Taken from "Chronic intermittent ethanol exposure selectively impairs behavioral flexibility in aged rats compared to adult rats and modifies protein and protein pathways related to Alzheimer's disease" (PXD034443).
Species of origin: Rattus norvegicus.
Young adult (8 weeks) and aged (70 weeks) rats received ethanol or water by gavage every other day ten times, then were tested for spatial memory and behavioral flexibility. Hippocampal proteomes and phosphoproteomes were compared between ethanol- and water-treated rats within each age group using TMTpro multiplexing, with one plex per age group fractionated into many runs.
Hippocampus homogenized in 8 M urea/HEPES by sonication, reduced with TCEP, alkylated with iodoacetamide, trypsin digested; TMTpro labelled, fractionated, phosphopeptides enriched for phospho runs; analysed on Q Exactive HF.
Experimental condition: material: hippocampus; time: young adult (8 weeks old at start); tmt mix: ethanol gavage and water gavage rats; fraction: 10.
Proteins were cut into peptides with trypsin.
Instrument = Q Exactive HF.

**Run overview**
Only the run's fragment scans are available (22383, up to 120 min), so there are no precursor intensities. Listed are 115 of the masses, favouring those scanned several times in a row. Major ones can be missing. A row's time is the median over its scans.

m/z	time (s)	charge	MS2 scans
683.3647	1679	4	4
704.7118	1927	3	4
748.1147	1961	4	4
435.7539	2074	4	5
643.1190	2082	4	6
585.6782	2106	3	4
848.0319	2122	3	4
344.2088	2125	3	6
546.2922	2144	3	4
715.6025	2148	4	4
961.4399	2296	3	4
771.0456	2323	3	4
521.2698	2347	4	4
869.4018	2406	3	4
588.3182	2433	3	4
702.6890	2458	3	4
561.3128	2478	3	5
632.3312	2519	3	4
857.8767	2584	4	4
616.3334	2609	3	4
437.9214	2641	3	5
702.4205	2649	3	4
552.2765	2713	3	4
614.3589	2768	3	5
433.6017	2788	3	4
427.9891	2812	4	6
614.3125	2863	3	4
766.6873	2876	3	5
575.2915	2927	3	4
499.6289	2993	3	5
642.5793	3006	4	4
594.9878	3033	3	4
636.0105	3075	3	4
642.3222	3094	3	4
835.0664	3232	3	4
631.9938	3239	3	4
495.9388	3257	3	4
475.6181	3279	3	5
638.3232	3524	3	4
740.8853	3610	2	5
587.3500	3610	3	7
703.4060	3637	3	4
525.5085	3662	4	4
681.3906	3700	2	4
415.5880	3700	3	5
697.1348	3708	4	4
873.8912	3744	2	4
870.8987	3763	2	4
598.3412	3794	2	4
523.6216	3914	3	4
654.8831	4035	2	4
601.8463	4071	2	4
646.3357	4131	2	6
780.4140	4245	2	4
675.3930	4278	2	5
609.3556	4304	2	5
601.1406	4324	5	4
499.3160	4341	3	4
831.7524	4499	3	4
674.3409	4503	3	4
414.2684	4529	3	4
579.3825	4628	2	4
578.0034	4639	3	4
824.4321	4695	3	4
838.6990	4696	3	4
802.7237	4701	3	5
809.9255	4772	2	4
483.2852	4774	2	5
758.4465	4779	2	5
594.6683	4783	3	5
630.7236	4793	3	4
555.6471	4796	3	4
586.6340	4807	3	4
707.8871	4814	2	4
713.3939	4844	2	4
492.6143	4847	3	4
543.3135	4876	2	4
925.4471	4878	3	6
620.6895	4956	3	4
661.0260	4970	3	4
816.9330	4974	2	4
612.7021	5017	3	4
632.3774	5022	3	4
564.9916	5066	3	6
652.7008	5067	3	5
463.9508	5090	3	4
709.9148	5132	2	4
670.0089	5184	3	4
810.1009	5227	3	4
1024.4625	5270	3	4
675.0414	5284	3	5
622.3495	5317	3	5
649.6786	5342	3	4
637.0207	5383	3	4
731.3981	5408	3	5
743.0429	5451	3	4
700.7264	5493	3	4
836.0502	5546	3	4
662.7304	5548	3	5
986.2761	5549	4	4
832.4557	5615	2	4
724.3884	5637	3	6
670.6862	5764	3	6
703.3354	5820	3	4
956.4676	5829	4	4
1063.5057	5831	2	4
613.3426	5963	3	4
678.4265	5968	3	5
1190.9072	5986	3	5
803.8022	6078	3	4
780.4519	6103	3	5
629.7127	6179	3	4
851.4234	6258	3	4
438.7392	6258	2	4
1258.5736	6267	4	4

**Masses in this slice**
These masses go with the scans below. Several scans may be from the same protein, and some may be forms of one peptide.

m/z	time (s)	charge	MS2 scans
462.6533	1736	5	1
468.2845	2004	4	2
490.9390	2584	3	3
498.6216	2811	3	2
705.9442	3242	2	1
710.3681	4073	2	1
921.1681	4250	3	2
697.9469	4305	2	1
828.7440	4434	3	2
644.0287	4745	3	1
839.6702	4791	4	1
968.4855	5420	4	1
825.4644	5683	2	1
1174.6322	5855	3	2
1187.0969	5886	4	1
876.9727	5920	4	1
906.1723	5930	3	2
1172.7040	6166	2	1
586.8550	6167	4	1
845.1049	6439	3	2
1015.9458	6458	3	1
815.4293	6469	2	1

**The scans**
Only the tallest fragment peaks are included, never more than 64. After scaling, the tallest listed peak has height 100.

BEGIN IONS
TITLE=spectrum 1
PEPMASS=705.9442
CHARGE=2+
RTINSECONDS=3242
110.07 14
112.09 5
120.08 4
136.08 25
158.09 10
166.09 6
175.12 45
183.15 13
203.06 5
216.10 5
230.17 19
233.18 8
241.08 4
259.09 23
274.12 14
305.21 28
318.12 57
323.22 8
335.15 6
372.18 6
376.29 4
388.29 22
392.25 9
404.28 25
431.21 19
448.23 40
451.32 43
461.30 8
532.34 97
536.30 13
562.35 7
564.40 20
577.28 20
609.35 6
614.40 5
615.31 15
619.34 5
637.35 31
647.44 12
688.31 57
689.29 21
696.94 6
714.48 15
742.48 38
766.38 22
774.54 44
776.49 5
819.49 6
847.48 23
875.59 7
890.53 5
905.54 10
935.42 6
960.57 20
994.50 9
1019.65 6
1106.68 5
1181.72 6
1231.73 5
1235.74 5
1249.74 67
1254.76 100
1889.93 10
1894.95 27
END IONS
Leading candidate: (+304.21)-SGSTPILK(+304.21)
Assignment confidence: high, 99%
Source protein: Protein Niban 2 (Niban2, B4F7E8)
Peak labels: 451.32 -> y1, 564.40 -> y2, 774.54 -> y4, 875.59 -> y5, 392.25 -> b1, 536.30 -> b3, 637.35 -> b4, 847.48 -> b6, 960.57 -> b7, 619.34 -> b4-H2O, 609.35 -> a4, 819.49 -> a6, 696.94 -> precursor-H2O++, 305.21 -> tag ion

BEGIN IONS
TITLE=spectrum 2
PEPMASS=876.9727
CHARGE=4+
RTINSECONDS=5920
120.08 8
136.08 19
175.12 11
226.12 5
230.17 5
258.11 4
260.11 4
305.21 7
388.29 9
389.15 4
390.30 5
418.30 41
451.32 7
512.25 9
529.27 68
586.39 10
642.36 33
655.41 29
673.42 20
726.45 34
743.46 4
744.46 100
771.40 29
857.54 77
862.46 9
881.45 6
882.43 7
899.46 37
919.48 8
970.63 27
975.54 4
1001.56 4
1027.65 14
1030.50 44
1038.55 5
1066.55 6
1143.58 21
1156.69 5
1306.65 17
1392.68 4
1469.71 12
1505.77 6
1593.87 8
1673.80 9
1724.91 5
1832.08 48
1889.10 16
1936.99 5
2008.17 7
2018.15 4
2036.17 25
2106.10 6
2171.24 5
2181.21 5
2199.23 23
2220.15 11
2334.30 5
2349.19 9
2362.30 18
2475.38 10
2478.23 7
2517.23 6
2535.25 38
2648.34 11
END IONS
Leading candidate: (+304.21)-LPASALLGEENK(+304.21)GFYYLMQELPQER
Assignment confidence: high, 99%
Source protein: Long-chain specific acyl-CoA dehydrogenase, mitochondrial (Acadl, P15650)
Peak labels: 175.12 -> y1, 529.27 -> y4, 642.36 -> y5, 771.40 -> y6, 899.46 -> y7, 1030.50 -> y8, 1143.58 -> y9, 1306.65 -> y10, 1469.71 -> y11, 1673.80 -> y13, 2106.10 -> y14, 2220.15 -> y15, 2349.19 -> y16, 2478.23 -> y17, 2535.25 -> y18, 2648.34 -> y19, 418.30 -> b1, 586.39 -> b3, 673.42 -> b4, 744.46 -> b5, 857.54 -> b6, 970.63 -> b7, 1027.65 -> b8, 1156.69 -> b9, 1832.08 -> b12, 1889.10 -> b13, 2036.17 -> b14, 2199.23 -> b15, 2362.30 -> b16, 2475.38 -> b17, 512.25 -> y4-NH3, 881.45 -> y7-H2O, 882.43 -> y7-NH3, 2517.23 -> y18-H2O, 655.41 -> b4-H2O, 726.45 -> b5-H2O, 2018.15 -> b14-H2O, 2181.21 -> b15-H2O, 390.30 -> a1, 2008.17 -> a14, 2171.24 -> a15, 2334.30 -> a16, 226.12 -> int. PQ, 258.11 -> int. QE, 260.11 -> int. MQ, 389.15 -> int. MQE, 120.08 -> imm. F, 136.08 -> imm. Y, 305.21 -> tag ion

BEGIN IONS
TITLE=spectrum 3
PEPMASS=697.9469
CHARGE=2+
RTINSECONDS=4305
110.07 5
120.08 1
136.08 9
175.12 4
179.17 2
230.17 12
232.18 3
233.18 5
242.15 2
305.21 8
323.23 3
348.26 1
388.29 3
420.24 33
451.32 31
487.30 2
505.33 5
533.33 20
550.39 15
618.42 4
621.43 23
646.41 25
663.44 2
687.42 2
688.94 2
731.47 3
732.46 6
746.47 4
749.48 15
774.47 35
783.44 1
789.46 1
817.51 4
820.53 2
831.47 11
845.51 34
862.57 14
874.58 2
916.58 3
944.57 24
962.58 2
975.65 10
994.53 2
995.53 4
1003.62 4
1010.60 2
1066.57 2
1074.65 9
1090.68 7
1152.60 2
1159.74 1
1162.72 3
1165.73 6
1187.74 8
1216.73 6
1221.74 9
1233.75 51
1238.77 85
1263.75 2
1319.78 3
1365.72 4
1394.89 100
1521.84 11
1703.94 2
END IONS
Leading candidate: (+304.21)-DILQAVK(+304.21)
Assignment confidence: high, 99%
Source protein: Protein Niban 2 (Niban2, B4F7E8)
Peak labels: 451.32 -> y1, 550.39 -> y2, 621.43 -> y3, 749.48 -> y4, 862.57 -> y5, 975.65 -> y6, 420.24 -> b1, 533.33 -> b2, 646.41 -> b3, 774.47 -> b4, 845.51 -> b5, 944.57 -> b6, 731.47 -> y4-H2O, 732.46 -> y4-NH3, 505.33 -> a2, 618.42 -> a3, 746.47 -> a4, 817.51 -> a5, 916.58 -> a6, 688.94 -> precursor-H2O++, 1394.89 -> precursor, 242.15 -> int. LQ, 305.21 -> tag ion

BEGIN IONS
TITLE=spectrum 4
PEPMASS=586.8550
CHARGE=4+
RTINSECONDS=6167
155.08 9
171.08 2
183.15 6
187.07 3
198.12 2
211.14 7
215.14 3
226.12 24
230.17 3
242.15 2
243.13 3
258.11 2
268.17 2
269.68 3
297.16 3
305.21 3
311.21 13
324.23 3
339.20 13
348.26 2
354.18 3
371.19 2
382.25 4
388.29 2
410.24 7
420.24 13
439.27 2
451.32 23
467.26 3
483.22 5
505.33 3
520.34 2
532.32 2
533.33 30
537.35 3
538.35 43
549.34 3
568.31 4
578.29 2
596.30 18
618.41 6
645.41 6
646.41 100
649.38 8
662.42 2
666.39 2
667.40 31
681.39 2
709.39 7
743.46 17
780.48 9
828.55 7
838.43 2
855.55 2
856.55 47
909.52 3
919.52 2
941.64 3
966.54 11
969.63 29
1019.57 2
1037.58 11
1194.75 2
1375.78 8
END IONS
Leading candidate: (+304.21)-DLLPLLPGAIAGEIESK(+304.21)
Assignment confidence: high, 99%
Source protein: Integrin beta (Itgb8, A0ABK0L719)
Peak labels: 451.32 -> y1, 538.35 -> y2, 269.68 -> y2++, 667.40 -> y3, 780.48 -> y4, 909.52 -> y5, 966.54 -> y6, 1037.58 -> y7, 1375.78 -> y11, 420.24 -> b1, 533.33 -> b2, 646.41 -> b3, 743.46 -> b4, 856.55 -> b5, 969.63 -> b6, 1194.75 -> b9, 520.34 -> y2-H2O, 649.38 -> y3-H2O, 1019.57 -> y7-H2O, 505.33 -> a2, 618.41 -> a3, 828.55 -> a5, 941.64 -> a6, 155.08 -> int. PG, 183.15 -> int. LP-CO, 187.07 -> int. GE, 211.14 -> int. LP, 215.14 -> int. EI-CO, 226.12 -> int. PGA, 242.15 -> int. GAI, 243.13 -> int. EI, 258.11 -> int. AGE, 268.17 -> int. LPG, 324.23 -> int. LLP, 339.20 -> int. LPGA, 371.19 -> int. IAGE, 410.24 -> int. PGAIA, 467.26 -> int. PGAIAG, 549.34 -> int. PLLPGA, 305.21 -> tag ion

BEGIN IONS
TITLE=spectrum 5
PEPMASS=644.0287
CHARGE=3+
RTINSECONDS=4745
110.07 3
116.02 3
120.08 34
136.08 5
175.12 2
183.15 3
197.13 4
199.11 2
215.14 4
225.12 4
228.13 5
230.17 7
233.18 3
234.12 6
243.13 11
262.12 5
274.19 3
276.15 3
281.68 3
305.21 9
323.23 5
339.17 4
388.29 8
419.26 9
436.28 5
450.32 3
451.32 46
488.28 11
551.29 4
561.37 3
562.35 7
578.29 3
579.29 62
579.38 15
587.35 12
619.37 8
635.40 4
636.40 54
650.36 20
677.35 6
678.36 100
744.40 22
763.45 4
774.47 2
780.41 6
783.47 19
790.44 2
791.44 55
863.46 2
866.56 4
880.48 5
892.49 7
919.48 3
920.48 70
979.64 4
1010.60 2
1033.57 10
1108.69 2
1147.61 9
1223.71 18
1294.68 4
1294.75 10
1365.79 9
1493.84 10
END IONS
Leading candidate: (+304.21)-NC(+57.02)VIELNFGQK(+304.21)
Assignment confidence: high, 99%
Source protein: Heterogeneous nuclear ribonucleoprotein U-like protein 2 (Hnrnpul2, A6HZV0)
Peak labels: 451.32 -> y1, 579.38 -> y2, 636.40 -> y3, 783.47 -> y4, 1010.60 -> y6, 419.26 -> b1, 579.29 -> b2, 678.36 -> b3, 791.44 -> b4, 920.48 -> b5, 1033.57 -> b6, 1147.61 -> b7, 1294.68 -> b8, 561.37 -> y2-H2O, 562.35 -> y2-NH3, 281.68 -> y2-NH3++, 619.37 -> y3-NH3, 880.48 -> y5-NH3, 551.29 -> a2, 650.36 -> a3, 763.45 -> a4, 892.49 -> a5, 215.14 -> int. IE-CO, 225.12 -> int. IE-H2O, 228.13 -> int. LN, 234.12 -> int. NF-CO, 243.13 -> int. IE, 262.12 -> int. NF, 120.08 -> imm. F, 305.21 -> tag ion

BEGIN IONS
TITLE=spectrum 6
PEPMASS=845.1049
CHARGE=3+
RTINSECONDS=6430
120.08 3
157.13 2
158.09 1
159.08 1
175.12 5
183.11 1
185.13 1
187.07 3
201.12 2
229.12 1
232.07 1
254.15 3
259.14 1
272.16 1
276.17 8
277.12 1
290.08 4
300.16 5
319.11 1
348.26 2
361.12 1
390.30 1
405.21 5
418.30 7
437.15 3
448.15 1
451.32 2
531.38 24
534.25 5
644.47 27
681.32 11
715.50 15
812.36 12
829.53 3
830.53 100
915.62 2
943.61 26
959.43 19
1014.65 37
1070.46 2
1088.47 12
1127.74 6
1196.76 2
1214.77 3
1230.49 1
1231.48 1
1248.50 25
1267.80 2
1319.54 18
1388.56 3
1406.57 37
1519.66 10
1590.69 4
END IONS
Leading candidate: (+304.21)-LLIADLAISAC(+57.02)EFMFEETR
Assignment confidence: high, 99%
Source protein: Long-chain specific acyl-CoA dehydrogenase, mitochondrial (Acadl, P15650)
Peak labels: 175.12 -> y1, 276.17 -> y2, 405.21 -> y3, 534.25 -> y4, 681.32 -> y5, 812.36 -> y6, 959.43 -> y7, 1088.47 -> y8, 1248.50 -> y9, 1319.54 -> y10, 1406.57 -> y11, 1519.66 -> y12, 1590.69 -> y13, 418.30 -> b1, 531.38 -> b2, 644.47 -> b3, 715.50 -> b4, 830.53 -> b5, 943.61 -> b6, 1014.65 -> b7, 1127.74 -> b8, 1214.77 -> b9, 158.09 -> y1-NH3, 259.14 -> y2-NH3, 1070.46 -> y8-H2O, 1230.49 -> y9-H2O, 1231.48 -> y9-NH3, 1388.56 -> y11-H2O, 1196.76 -> b9-H2O, 1267.80 -> b10-H2O, 390.30 -> a1, 915.62 -> a6, 157.13 -> int. IA-CO, 159.08 -> int. SA, 183.11 -> int. IS-H2O, 185.13 -> int. IA, 187.07 -> int. AD, 201.12 -> int. IS, 229.12 -> int. DL, 232.07 -> int. AC(+57.02), 254.15 -> int. AIS-H2O, 272.16 -> int. AIS, 277.12 -> int. EF, 290.08 -> int. C(+57.02)E, 300.16 -> int. IAD, 319.11 -> int. SAC(+57.02), 361.12 -> int. AC(+57.02)E, 437.15 -> int. C(+57.02)EF, 448.15 -> int. SAC(+57.02)E, 120.08 -> imm. F

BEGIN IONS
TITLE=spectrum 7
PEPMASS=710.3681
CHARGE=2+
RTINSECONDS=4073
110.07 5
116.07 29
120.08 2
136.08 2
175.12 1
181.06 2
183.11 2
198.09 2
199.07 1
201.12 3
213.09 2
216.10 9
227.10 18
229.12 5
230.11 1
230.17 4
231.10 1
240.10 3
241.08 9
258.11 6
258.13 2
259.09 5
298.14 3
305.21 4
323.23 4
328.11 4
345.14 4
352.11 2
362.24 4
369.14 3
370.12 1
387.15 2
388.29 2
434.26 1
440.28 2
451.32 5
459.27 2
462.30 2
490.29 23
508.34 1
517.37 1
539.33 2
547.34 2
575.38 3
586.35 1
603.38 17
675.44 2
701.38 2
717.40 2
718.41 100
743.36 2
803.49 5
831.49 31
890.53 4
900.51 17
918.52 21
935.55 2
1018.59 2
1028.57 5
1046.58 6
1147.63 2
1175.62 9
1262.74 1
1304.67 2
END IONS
Leading candidate: (+304.21)-GQLDLSQEEP
Assignment confidence: high, 99%
Source protein: Maspardin (Spg21, Q5XIC4)
Peak labels: 116.07 -> y1, 362.24 -> b1, 490.29 -> b2, 603.38 -> b3, 718.41 -> b4, 831.49 -> b5, 918.52 -> b6, 1046.58 -> b7, 1175.62 -> b8, 1304.67 -> b9, 227.10 -> y2-H2O, 586.35 -> b3-NH3, 701.38 -> b4-NH3, 900.51 -> b6-H2O, 1028.57 -> b7-H2O, 462.30 -> a2, 575.38 -> a3, 803.49 -> a5, 890.53 -> a6, 1018.59 -> a7, 1147.63 -> a8, 183.11 -> int. LS-H2O, 198.09 -> int. SQ-H2O, 201.12 -> int. LS, 216.10 -> int. SQ, 229.12 -> int. LD, 230.11 -> int. QE-CO, 231.10 -> int. EE-CO, 240.10 -> int. QE-H2O, 241.08 -> int. EE-H2O, 258.11 -> int. QE, 259.09 -> int. EE, 345.14 -> int. SQE, 369.14 -> int. QEE-H2O, 387.15 -> int. QEE, 305.21 -> tag ion

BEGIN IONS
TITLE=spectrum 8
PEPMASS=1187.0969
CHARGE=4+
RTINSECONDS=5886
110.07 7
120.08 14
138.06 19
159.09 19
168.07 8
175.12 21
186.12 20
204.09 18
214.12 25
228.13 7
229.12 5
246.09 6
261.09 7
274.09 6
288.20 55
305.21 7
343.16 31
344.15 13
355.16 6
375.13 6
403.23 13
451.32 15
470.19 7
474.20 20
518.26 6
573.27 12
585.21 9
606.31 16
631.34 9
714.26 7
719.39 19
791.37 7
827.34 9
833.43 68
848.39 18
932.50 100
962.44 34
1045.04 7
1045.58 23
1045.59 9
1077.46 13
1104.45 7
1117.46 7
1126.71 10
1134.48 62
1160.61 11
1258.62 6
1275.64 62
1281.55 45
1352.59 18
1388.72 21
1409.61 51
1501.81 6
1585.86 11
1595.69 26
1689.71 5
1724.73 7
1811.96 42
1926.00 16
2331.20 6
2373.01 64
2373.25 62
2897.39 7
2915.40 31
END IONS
Leading candidate: (+304.21)-DGELNVLDDILTEVPEQDDELYNPESEQDK(+304.21)NEK(+304.21)
Assignment confidence: high, 99%
Source protein: YTH domain-containing protein 1 (Ythdc1, Q9QY02)
Peak labels: 451.32 -> y1, 1126.71 -> y4, 1585.86 -> y8, 1811.96 -> y10, 1926.00 -> y11, 1045.04 -> y12++, 2331.20 -> y14, 2915.40 -> y19, 606.31 -> b3, 719.39 -> b4, 833.43 -> b5, 932.50 -> b6, 1045.58 -> b7, 1160.61 -> b8, 1275.64 -> b9, 1388.72 -> b10, 1501.81 -> b11, 2897.39 -> y19-H2O, 1258.62 -> b9-NH3, 344.15 -> int. LDD, 355.16 -> int. PEQ, 470.19 -> int. PEQD, 585.21 -> int. PEQDD, 714.26 -> int. PEQDDE, 305.21 -> tag ion

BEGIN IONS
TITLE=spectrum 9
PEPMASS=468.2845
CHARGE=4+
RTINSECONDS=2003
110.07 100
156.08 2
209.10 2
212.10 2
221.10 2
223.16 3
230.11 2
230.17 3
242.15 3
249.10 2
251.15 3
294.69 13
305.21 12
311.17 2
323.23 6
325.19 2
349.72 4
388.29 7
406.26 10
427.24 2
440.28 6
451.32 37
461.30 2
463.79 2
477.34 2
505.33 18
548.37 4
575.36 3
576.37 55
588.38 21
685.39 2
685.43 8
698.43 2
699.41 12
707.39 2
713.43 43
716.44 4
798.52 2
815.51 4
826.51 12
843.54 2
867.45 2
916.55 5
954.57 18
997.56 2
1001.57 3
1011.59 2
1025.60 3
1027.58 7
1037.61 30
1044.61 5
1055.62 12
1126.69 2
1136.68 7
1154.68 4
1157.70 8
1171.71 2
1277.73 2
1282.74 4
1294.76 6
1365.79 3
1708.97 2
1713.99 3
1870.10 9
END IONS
Leading candidate: (+304.21)-TVAHIQTVQHK(+304.21)
Assignment confidence: high, 99%
Source protein: Long-chain specific acyl-CoA dehydrogenase, mitochondrial (Acadl, P15650)
Peak labels: 451.32 -> y1, 588.38 -> y2, 294.69 -> y2++, 716.44 -> y3, 815.51 -> y4, 916.55 -> y5, 1044.61 -> y6, 1157.70 -> y7, 1294.76 -> y8, 1365.79 -> y9, 406.26 -> b1, 505.33 -> b2, 576.37 -> b3, 713.43 -> b4, 826.51 -> b5, 954.57 -> b6, 1055.62 -> b7, 1154.68 -> b8, 1282.74 -> b9, 698.43 -> y3-H2O, 699.41 -> y3-NH3, 1027.58 -> y6-NH3, 1277.73 -> y8-NH3, 1037.61 -> b7-H2O, 1136.68 -> b8-H2O, 477.34 -> a2, 548.37 -> a3, 685.43 -> a4, 798.52 -> a5, 1126.69 -> a8, 209.10 -> int. AH, 212.10 -> int. QT-H2O, 223.16 -> int. HI-CO, 230.11 -> int. QT, 242.15 -> int. IQ, 251.15 -> int. HI, 110.07 -> imm. H, 305.21 -> tag ion

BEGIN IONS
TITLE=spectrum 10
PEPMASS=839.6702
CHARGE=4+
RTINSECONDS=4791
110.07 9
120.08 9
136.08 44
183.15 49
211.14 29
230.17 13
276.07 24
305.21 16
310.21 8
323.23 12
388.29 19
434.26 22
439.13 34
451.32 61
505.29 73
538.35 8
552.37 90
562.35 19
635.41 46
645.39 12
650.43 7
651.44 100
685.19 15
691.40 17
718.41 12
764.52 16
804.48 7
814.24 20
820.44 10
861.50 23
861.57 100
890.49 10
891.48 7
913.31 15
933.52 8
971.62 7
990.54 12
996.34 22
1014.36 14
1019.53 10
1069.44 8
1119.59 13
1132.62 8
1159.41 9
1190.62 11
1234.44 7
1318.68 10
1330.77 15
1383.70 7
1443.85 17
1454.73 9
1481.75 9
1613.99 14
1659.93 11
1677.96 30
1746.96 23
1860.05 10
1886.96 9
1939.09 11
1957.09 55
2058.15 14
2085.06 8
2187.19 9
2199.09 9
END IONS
Leading candidate: C(+57.02)DYMDEVTYGELEK(+304.21)EEAQPIVTK(+304.21)
Assignment confidence: high, 99%
Source protein: Heterogeneous nuclear ribonucleoprotein U-like protein 2 (Hnrnpul2, A6HZV0)
Peak labels: 451.32 -> y1, 552.37 -> y2, 651.44 -> y3, 764.52 -> y4, 861.57 -> y5, 276.07 -> b2, 439.13 -> b3, 685.19 -> b5, 814.24 -> b6, 913.31 -> b7, 1014.36 -> b8, 1234.44 -> b10, 971.62 -> y6-H2O, 996.34 -> b8-H2O, 1159.41 -> b9-H2O, 183.15 -> int. PI-CO, 211.14 -> int. PI, 310.21 -> int. PIV, 562.35 -> int. EK(+304.21), 691.40 -> int. EK(+304.21)E, 804.48 -> int. ELEK(+304.21), 820.44 -> int. EK(+304.21)EE, 136.08 -> imm. Y, 305.21 -> tag ion

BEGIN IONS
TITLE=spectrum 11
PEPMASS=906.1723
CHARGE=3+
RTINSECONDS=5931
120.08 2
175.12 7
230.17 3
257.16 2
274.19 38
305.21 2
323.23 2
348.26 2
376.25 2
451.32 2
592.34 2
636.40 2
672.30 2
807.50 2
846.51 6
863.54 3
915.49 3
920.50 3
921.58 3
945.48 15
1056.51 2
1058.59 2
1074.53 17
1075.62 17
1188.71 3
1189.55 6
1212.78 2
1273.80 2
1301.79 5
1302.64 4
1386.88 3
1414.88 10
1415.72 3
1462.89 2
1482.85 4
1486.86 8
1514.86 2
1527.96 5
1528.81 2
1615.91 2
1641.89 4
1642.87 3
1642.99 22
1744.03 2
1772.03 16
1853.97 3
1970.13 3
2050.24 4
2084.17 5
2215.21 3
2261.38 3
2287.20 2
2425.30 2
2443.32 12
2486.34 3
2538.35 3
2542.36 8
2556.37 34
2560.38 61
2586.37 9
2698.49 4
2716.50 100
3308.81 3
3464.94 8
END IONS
Leading candidate: (+304.21)-ALFARPDLLLLDEPTNMLDVR
Assignment confidence: high, 99%
Source protein: ATP-binding cassette sub-family F member 3 (Abcf3, Q66H39)
Peak labels: 175.12 -> y1, 274.19 -> y2, 945.48 -> y8, 1074.53 -> y9, 1189.55 -> y10, 1302.64 -> y11, 1415.72 -> y12, 1528.81 -> y13, 1641.89 -> y14, 1853.97 -> y16, 376.25 -> b1, 636.40 -> b3, 863.54 -> b5, 1075.62 -> b7, 1188.71 -> b8, 1301.79 -> b9, 1414.88 -> b10, 1527.96 -> b11, 1642.99 -> b12, 1772.03 -> b13, 1970.13 -> b15, 2084.17 -> b16, 2215.21 -> b17, 2443.32 -> b19, 257.16 -> y2-NH3, 1056.51 -> y9-H2O, 846.51 -> b5-NH3, 1058.59 -> b7-NH3, 2425.30 -> b19-H2O, 348.26 -> a1, 1273.80 -> a9, 1386.88 -> a10, 1744.03 -> a13, 2716.50 -> precursor, 672.30 -> int. PTNMLD, 120.08 -> imm. F, 305.21 -> tag ion

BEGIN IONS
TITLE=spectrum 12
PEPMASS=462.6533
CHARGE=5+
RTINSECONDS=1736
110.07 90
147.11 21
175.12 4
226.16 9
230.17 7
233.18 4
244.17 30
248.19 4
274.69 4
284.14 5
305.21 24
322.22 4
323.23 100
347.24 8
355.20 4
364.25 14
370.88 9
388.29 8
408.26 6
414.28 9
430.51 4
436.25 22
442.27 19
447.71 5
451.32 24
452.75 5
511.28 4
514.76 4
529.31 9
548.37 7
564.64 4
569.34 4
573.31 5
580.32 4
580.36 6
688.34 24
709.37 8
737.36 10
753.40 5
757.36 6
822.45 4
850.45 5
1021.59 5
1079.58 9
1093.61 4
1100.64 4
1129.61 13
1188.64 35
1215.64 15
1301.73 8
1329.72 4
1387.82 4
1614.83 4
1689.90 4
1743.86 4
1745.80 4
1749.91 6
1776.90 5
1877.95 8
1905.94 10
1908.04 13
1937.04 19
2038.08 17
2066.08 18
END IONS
Leading candidate: not identified

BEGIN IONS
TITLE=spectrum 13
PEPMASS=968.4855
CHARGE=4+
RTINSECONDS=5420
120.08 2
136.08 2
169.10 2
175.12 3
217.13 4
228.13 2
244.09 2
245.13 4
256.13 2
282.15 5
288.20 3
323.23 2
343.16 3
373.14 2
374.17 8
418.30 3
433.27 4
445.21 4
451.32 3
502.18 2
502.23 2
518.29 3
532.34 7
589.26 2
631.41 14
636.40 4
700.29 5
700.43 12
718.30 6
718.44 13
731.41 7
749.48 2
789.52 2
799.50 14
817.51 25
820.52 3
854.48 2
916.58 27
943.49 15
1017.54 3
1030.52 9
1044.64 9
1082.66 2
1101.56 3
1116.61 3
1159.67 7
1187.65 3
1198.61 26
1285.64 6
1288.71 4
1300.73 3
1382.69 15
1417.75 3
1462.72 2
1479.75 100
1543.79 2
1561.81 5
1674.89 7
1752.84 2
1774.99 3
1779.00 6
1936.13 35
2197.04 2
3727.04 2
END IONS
Leading candidate: (+304.21)-QVVSVVQDEESGLPFEAGSEPPSPASPDNVTELR
Assignment confidence: high, 99%
Source protein: Protein Niban 2 (Niban2, B4F7E8)
Peak labels: 175.12 -> y1, 288.20 -> y2, 518.29 -> y4, 731.41 -> y6, 943.49 -> y8, 1030.52 -> y9, 1101.56 -> y10, 1198.61 -> y11, 1285.64 -> y12, 1382.69 -> y13, 1479.75 -> y14, 1752.84 -> y17, 2197.04 -> y21, 433.27 -> b1, 532.34 -> b2, 631.41 -> b3, 718.44 -> b4, 817.51 -> b5, 916.58 -> b6, 1044.64 -> b7, 1159.67 -> b8, 1288.71 -> b9, 1417.75 -> b10, 1561.81 -> b12, 1674.89 -> b13, 1462.72 -> y14-NH3, 700.43 -> b4-H2O, 799.50 -> b5-H2O, 1543.79 -> b12-H2O, 789.52 -> a5, 169.10 -> int. PA, 217.13 -> int. PF-CO, 228.13 -> int. VQ, 244.09 -> int. QD, 245.13 -> int. PF, 256.13 -> int. SPA, 282.15 -> int. PPS, 343.16 -> int. VQD, 373.14 -> int. QDE, 374.17 -> int. PFE, 445.21 -> int. PFEA, 502.18 -> int. QDEE, 502.23 -> int. PFEAG, 589.26 -> int. PFEAGS, 120.08 -> imm. F

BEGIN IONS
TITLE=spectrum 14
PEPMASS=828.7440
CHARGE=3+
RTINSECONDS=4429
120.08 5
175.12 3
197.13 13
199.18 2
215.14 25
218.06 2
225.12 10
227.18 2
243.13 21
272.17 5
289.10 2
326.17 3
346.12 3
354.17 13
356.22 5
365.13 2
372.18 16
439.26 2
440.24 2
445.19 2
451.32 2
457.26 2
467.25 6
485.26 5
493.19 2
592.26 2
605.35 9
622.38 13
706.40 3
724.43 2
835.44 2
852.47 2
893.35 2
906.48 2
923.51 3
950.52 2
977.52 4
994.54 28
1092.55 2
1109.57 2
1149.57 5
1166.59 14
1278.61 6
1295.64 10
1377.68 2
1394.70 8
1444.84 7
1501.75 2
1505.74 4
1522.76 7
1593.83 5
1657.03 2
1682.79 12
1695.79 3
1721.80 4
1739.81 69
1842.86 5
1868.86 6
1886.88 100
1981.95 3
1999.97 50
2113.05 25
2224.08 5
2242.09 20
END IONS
Leading candidate: ELELLFGC(+57.02)QVEGDAAETPPRPR
Assignment confidence: high, 99%
Source protein: Dual specificity mitogen-activated protein kinase kinase 1 (Map2k1, Q01986)
Peak labels: 175.12 -> y1, 272.17 -> y2, 622.38 -> y5, 852.47 -> y7, 923.51 -> y8, 994.54 -> y9, 1109.57 -> y10, 1166.59 -> y11, 1295.64 -> y12, 1394.70 -> y13, 1522.76 -> y14, 1682.79 -> y15, 1739.81 -> y16, 1886.88 -> y17, 1999.97 -> y18, 2113.05 -> y19, 2242.09 -> y20, 243.13 -> b2, 372.18 -> b3, 485.26 -> b4, 605.35 -> y5-NH3, 706.40 -> y6-NH3, 835.44 -> y7-NH3, 906.48 -> y8-NH3, 977.52 -> y9-NH3, 1092.55 -> y10-NH3, 1149.57 -> y11-NH3, 1278.61 -> y12-NH3, 1377.68 -> y13-NH3, 1505.74 -> y14-NH3, 1721.80 -> y16-H2O, 1868.86 -> y17-H2O, 1981.95 -> y18-H2O, 2224.08 -> y20-H2O, 225.12 -> b2-H2O, 354.17 -> b3-H2O, 467.25 -> b4-H2O, 215.14 -> a2, 457.26 -> a4, 199.18 -> int. LL-CO, 218.06 -> int. GC(+57.02), 227.18 -> int. LL, 289.10 -> int. C(+57.02)Q, 346.12 -> int. GC(+57.02)Q, 356.22 -> int. LEL, 365.13 -> int. FGC(+57.02), 445.19 -> int. GC(+57.02)QV, 493.19 -> int. FGC(+57.02)Q, 120.08 -> imm. F

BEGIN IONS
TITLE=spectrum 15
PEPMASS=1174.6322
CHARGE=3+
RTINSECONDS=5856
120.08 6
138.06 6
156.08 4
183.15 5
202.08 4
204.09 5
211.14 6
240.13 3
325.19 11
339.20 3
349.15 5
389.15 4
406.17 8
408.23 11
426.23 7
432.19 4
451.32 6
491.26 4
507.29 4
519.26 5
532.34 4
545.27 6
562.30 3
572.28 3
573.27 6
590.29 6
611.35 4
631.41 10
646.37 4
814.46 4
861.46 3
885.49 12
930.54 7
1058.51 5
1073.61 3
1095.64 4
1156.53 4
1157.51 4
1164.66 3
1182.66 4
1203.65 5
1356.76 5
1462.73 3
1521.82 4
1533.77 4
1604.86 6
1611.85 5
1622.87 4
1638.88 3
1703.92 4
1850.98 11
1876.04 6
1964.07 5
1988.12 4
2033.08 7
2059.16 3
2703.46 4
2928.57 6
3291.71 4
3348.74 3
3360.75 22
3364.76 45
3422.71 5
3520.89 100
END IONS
Leading candidate: (+304.21)-GSGSPQPGRPGLAAGPALIASGDELVAAVWPYR
Assignment confidence: low, 60%
Alternative assignments: anything else - low, 40%
Source protein: Endoplasmic reticulum transmembrane helix translocase (Atp13a1, A6KAB6), if the peptide is right
Peak labels: 1203.65 -> y10, 1462.73 -> y13, 1533.77 -> y14, 1876.04 -> b18

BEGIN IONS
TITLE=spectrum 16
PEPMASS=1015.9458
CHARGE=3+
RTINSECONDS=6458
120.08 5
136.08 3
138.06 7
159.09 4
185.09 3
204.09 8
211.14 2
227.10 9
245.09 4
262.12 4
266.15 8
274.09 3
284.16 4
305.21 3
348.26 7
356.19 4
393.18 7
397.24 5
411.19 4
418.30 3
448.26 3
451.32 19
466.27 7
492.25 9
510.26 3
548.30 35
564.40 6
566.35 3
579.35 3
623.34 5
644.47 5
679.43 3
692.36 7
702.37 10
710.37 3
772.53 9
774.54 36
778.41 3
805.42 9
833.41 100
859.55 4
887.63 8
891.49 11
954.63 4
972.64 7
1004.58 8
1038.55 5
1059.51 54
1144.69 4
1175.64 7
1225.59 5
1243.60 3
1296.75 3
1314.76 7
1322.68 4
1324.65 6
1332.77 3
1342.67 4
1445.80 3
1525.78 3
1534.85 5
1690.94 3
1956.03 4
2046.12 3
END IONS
Leading candidate: (+304.21)-LLLQSLGDSTMAGVLNQLLPLIK(+304.21)
Assignment confidence: high, 99%
Source protein: Sec1 family domain containing 2 (Scfd2, Q5U2R9)
Peak labels: 451.32 -> y1, 564.40 -> y2, 774.54 -> y4, 887.63 -> y5, 1314.76 -> y22++, 418.30 -> b1, 644.47 -> b3, 772.53 -> b4, 859.55 -> b5, 972.64 -> b6, 1144.69 -> b8, 1332.77 -> b10, 1534.85 -> b12, 1690.94 -> b14, 2046.12 -> b17, 954.63 -> b6-H2O, 1445.80 -> b11-H2O, 356.19 -> int. LNQ, 305.21 -> tag ion

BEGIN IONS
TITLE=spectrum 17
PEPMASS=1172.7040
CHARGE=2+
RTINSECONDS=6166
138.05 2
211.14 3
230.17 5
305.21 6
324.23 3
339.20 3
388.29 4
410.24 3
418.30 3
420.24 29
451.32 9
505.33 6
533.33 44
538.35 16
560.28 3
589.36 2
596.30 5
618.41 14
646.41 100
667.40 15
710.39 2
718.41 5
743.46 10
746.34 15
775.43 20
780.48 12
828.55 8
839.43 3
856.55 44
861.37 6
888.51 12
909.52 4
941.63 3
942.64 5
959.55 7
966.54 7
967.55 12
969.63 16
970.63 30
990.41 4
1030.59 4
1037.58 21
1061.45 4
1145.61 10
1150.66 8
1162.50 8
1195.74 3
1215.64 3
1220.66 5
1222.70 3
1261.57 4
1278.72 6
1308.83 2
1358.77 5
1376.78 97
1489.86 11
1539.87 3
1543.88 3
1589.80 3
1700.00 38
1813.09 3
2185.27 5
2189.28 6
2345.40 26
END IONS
Same neutral mass as scan 4, at another charge and at about the same time. Shared peaks include that scan's b6, y1, y2, y3, y4, y5, y6 and y7.
Leading candidate: (+304.21)-DLLPLLPGAIAGEIESK(+304.21)
Assignment confidence: high, 99%
Source protein: Integrin beta (Itgb8, A0ABK0L719)
Peak labels: 451.32 -> y1, 538.35 -> y2, 667.40 -> y3, 780.48 -> y4, 909.52 -> y5, 966.54 -> y6, 1037.58 -> y7, 1150.66 -> y8, 1278.72 -> y10, 420.24 -> b1, 533.33 -> b2, 646.41 -> b3, 743.46 -> b4, 856.55 -> b5, 969.63 -> b6, 505.33 -> a2, 618.41 -> a3, 828.55 -> a5, 941.63 -> a6, 211.14 -> int. LP, 324.23 -> int. LLP, 339.20 -> int. LPGA, 410.24 -> int. PGAIA, 305.21 -> tag ion

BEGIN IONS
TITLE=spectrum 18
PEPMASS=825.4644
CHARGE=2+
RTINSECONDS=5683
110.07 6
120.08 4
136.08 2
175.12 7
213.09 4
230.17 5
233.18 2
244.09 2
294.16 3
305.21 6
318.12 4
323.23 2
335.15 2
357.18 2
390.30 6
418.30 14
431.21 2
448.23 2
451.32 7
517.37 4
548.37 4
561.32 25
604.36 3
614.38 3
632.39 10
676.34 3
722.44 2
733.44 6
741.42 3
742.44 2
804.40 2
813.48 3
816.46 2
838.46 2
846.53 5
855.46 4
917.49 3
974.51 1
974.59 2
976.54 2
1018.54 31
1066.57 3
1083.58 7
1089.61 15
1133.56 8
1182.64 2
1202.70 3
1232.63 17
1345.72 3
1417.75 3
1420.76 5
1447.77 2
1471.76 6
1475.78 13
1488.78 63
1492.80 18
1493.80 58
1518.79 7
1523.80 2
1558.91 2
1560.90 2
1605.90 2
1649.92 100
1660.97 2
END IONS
Leading candidate: (+304.21)-IVDTLQDIIC(+57.02)R
Assignment confidence: high, 99%
Source protein: Sec1 family domain containing 2 (Scfd2, Q5U2R9)
Peak labels: 175.12 -> y1, 335.15 -> y2, 448.23 -> y3, 561.32 -> y4, 676.34 -> y5, 804.40 -> y6, 917.49 -> y7, 1018.54 -> y8, 1133.56 -> y9, 1232.63 -> y10, 418.30 -> b1, 517.37 -> b2, 632.39 -> b3, 733.44 -> b4, 846.53 -> b5, 974.59 -> b6, 1089.61 -> b7, 1202.70 -> b8, 318.12 -> y2-NH3, 431.21 -> y3-NH3, 614.38 -> b3-H2O, 390.30 -> a1, 816.46 -> precursor-H2O++, 1649.92 -> precursor, 357.18 -> int. LQD, 305.21 -> tag ion

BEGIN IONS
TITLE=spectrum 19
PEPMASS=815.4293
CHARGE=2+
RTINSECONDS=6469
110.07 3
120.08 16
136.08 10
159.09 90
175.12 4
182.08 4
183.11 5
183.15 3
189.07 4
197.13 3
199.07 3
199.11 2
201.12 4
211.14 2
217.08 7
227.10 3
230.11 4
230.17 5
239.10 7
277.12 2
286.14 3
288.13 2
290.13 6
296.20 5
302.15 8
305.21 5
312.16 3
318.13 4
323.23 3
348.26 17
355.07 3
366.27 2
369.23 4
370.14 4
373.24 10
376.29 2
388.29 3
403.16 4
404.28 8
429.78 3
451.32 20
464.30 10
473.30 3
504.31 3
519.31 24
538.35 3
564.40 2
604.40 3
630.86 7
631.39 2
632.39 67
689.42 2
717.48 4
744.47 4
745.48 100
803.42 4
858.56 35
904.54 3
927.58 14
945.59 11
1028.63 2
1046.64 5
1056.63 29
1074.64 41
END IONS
Leading candidate: (+304.21)-VDIIISEWMGY
Assignment confidence: high, 99%
Source protein: Protein arginine N-methyltransferase 1 (Prmt1, Q63009)
Peak labels: 182.08 -> y1, 239.10 -> y2, 370.14 -> y3, 404.28 -> b1, 519.31 -> b2, 632.39 -> b3, 745.48 -> b4, 858.56 -> b5, 945.59 -> b6, 1074.64 -> b7, 927.58 -> b6-H2O, 1056.63 -> b7-H2O, 376.29 -> a1, 604.40 -> a3, 717.48 -> a4, 1046.64 -> a7, 183.11 -> int. IS-H2O, 189.07 -> int. MG, 199.07 -> int. SE-H2O, 201.12 -> int. IS, 217.08 -> int. SE, 290.13 -> int. WM-CO, 318.13 -> int. WM, 403.16 -> int. SEW, 136.08 -> imm. Y, 159.09 -> imm. W, 305.21 -> tag ion

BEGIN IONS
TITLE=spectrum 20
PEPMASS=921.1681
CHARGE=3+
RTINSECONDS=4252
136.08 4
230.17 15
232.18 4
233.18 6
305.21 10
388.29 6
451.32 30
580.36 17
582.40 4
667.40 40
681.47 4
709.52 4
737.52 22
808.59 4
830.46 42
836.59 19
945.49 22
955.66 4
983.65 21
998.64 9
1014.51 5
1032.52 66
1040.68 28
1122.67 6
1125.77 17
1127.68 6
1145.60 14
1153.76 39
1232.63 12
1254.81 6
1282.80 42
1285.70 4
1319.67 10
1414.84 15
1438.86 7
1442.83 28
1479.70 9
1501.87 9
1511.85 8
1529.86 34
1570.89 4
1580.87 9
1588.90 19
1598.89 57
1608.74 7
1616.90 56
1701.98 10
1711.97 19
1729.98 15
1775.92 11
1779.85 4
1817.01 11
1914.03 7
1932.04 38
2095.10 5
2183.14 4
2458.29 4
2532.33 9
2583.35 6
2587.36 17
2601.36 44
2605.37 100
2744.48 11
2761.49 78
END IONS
Leading candidate: (+304.21)-K(+304.21)VFGIEC(+57.02)SSISDYSEK(+304.21)
Assignment confidence: high, 99%
Source protein: a variant or close relative of Protein arginine N-methyltransferase 1 (Prmt1, Q63009)
Peak labels: 451.32 -> y1, 580.36 -> y2, 667.40 -> y3, 830.46 -> y4, 945.49 -> y5, 1032.52 -> y6, 1145.60 -> y7, 1232.63 -> y8, 1319.67 -> y9, 1479.70 -> y10, 1608.74 -> y11, 737.52 -> b1, 836.59 -> b2, 983.65 -> b3, 1040.68 -> b4, 1153.76 -> b5, 1282.80 -> b6, 1442.83 -> b7, 1529.86 -> b8, 1616.90 -> b9, 1729.98 -> b10, 1817.01 -> b11, 1932.04 -> b12, 2095.10 -> b13, 1014.51 -> y6-H2O, 1511.85 -> b8-H2O, 1598.89 -> b9-H2O, 1711.97 -> b10-H2O, 1914.03 -> b12-H2O, 709.52 -> a1, 808.59 -> a2, 955.66 -> a3, 1125.77 -> a5, 1254.81 -> a6, 1414.84 -> a7, 1501.87 -> a8, 1588.90 -> a9, 1701.98 -> a10, 2761.49 -> precursor, 136.08 -> imm. Y, 305.21 -> tag ion

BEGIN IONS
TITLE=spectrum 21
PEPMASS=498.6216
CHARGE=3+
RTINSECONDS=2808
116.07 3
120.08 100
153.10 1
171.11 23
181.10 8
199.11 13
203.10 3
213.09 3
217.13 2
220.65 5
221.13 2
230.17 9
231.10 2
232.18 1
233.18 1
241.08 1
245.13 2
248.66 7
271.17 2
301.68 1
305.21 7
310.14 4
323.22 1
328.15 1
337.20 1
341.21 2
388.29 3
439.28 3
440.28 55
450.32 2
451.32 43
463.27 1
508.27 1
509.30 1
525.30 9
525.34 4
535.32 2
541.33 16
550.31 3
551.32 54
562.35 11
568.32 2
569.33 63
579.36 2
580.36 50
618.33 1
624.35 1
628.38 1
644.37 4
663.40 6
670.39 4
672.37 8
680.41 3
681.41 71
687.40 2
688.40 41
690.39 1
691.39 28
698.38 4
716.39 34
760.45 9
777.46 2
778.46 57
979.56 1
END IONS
Leading candidate: (+304.21)-YTFPTEK(+304.21)
Assignment confidence: high, 99%
Source protein: Guanine deaminase (Gda, Q9WTT6)
Peak labels: 451.32 -> y1, 580.36 -> y2, 681.41 -> y3, 341.21 -> y3++, 778.46 -> y4, 463.27 -> y5++, 569.33 -> b2, 716.39 -> b3, 562.35 -> y2-H2O, 663.40 -> y3-H2O, 760.45 -> y4-H2O, 551.32 -> b2-H2O, 698.38 -> b3-H2O, 440.28 -> a1, 541.33 -> a2, 688.40 -> a3, 171.11 -> int. PT-CO, 181.10 -> int. PT-H2O, 199.11 -> int. PT, 203.10 -> int. TE-CO, 213.09 -> int. TE-H2O, 217.13 -> int. FP-CO, 231.10 -> int. TE, 245.13 -> int. FP, 310.14 -> int. PTE-H2O, 328.15 -> int. PTE, 120.08 -> imm. F, 305.21 -> tag ion

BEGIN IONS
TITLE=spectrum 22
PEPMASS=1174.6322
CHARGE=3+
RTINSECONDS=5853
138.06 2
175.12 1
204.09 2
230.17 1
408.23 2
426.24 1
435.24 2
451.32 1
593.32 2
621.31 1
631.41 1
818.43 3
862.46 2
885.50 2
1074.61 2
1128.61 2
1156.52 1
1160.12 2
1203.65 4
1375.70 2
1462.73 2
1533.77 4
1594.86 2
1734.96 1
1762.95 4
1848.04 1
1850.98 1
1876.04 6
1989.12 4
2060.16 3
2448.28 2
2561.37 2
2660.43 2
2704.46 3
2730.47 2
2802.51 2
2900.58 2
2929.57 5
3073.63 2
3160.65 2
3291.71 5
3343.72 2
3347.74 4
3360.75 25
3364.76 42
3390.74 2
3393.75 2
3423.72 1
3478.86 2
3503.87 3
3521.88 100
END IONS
Leading candidate: (+304.21)-GSGSPQPGRPGLAAGPALIASGDELVAAVWPYR
Assignment confidence: high, 99%
Source protein: Endoplasmic reticulum transmembrane helix translocase (Atp13a1, A6KAB6)
Peak labels: 175.12 -> y1, 435.24 -> y3, 621.31 -> y4, 862.46 -> y7, 1074.61 -> y9, 1203.65 -> y10, 1375.70 -> y12, 1462.73 -> y13, 1533.77 -> y14, 2704.46 -> y27, 2929.57 -> y29, 3073.63 -> y31, 3160.65 -> y32, 593.32 -> b4, 818.43 -> b6, 1128.61 -> b9, 1594.86 -> b15, 1762.95 -> b17, 1876.04 -> b18, 1989.12 -> b19, 2060.16 -> b20, 1160.12 -> b23++, 2448.28 -> b24, 2561.37 -> b25, 2660.43 -> b26, 2802.51 -> b28, 1734.96 -> a17, 1848.04 -> a18, 3521.88 -> precursor

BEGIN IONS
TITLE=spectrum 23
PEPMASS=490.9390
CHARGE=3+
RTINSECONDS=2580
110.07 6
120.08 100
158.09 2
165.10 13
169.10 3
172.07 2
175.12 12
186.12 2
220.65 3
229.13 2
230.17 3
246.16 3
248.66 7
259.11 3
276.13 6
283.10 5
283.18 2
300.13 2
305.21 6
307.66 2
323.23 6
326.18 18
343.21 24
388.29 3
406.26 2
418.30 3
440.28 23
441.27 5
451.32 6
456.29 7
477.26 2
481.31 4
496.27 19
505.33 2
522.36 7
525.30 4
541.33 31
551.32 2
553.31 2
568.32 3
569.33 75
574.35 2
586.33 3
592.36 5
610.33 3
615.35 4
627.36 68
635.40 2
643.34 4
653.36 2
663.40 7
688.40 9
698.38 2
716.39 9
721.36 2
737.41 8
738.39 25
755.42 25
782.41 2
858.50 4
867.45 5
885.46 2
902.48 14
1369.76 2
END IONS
Leading candidate: (+304.21)-TYFQGNLPAR
Assignment confidence: high, 99%
Source protein: 2-iminobutanoate/2-iminopropanoate deaminase (Rida, P52759)
Peak labels: 175.12 -> y1, 246.16 -> y2, 343.21 -> y3, 456.29 -> y4, 627.36 -> y6, 755.42 -> y7, 902.48 -> y8, 406.26 -> b1, 569.33 -> b2, 716.39 -> b3, 158.09 -> y1-NH3, 229.13 -> y2-NH3, 326.18 -> y3-NH3, 553.31 -> y5-NH3, 610.33 -> y6-NH3, 738.39 -> y7-NH3, 885.46 -> y8-NH3, 551.32 -> b2-H2O, 698.38 -> b3-H2O, 541.33 -> a2, 688.40 -> a3, 169.10 -> int. PA, 172.07 -> int. GN, 276.13 -> int. FQ, 300.13 -> int. QGN, 120.08 -> imm. F, 305.21 -> tag ion

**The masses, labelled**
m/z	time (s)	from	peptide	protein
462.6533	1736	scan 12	not assigned	-
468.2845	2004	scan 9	(+304.21)-TVAHIQTVQHK(+304.21)	Acadl
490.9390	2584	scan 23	(+304.21)-TYFQGNLPAR	Rida
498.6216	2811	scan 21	(+304.21)-YTFPTEK(+304.21)	Gda
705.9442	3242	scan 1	(+304.21)-SGSTPILK(+304.21)	Niban2
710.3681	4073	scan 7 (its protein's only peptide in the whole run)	(+304.21)-GQLDLSQEEP	Spg21 (rests on one peptide)
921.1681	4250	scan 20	(+304.21)-K(+304.21)VFGIEC(+57.02)SSISDYSEK(+304.21)	a variant or close relative of Prmt1
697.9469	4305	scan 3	(+304.21)-DILQAVK(+304.21)	Niban2
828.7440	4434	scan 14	ELELLFGC(+57.02)QVEGDAAETPPRPR	Map2k1
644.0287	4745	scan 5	(+304.21)-NC(+57.02)VIELNFGQK(+304.21)	Hnrnpul2
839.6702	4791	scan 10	C(+57.02)DYMDEVTYGELEK(+304.21)EEAQPIVTK(+304.21)	Hnrnpul2
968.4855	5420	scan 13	(+304.21)-QVVSVVQDEESGLPFEAGSEPPSPASPDNVTELR	Niban2
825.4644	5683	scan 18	(+304.21)-IVDTLQDIIC(+57.02)R	Scfd2
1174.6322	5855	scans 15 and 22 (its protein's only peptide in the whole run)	(+304.21)-GSGSPQPGRPGLAAGPALIASGDELVAAVWPYR	Atp13a1 (rests on one peptide)
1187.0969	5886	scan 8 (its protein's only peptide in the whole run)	(+304.21)-DGELNVLDDILTEVPEQDDELYNPESEQDK(+304.21)NEK(+304.21)	Ythdc1 (rests on one peptide)
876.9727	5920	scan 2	(+304.21)-LPASALLGEENK(+304.21)GFYYLMQELPQER	Acadl
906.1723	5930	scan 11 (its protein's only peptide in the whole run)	(+304.21)-ALFARPDLLLLDEPTNMLDVR	Abcf3 (rests on one peptide)
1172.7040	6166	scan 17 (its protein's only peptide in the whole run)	(+304.21)-DLLPLLPGAIAGEIESK(+304.21)	Itgb8 (rests on one peptide)
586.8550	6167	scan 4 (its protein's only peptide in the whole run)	(+304.21)-DLLPLLPGAIAGEIESK(+304.21)	Itgb8 (rests on one peptide)
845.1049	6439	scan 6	(+304.21)-LLIADLAISAC(+57.02)EFMFEETR	Acadl
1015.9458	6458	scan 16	(+304.21)-LLLQSLGDSTMAGVLNQLLPLIK(+304.21)	Scfd2
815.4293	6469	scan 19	(+304.21)-VDIIISEWMGY	Prmt1

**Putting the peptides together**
- Scans 1, 3 and 13: 3 peptides of Protein Niban 2 (Niban2, B4F7E8). These scans cover residues 146-153, 548-554 and 623-656 of its 747 residues.
- Scans 2, 6 and 9: 3 peptides of Long-chain specific acyl-CoA dehydrogenase, mitochondrial (Acadl, P15650). These scans cover residues 268-311 and 323-333 of its 430 residues.
- Scans 5 and 10: 2 peptides of Heterogeneous nuclear ribonucleoprotein U-like protein 2 (Hnrnpul2, A6HZV0). These scans cover residues 418-428 and 613-635 of its 758 residues.
- Scans 16 and 18: 2 peptides of Sec1 family domain containing 2 (Scfd2, Q5U2R9). These scans cover residues 85-95 and 434-456 of its 684 residues.
- Scans 19 and 20: 2 peptides of Protein arginine N-methyltransferase 1 (Prmt1, Q63009) or of its close relatives.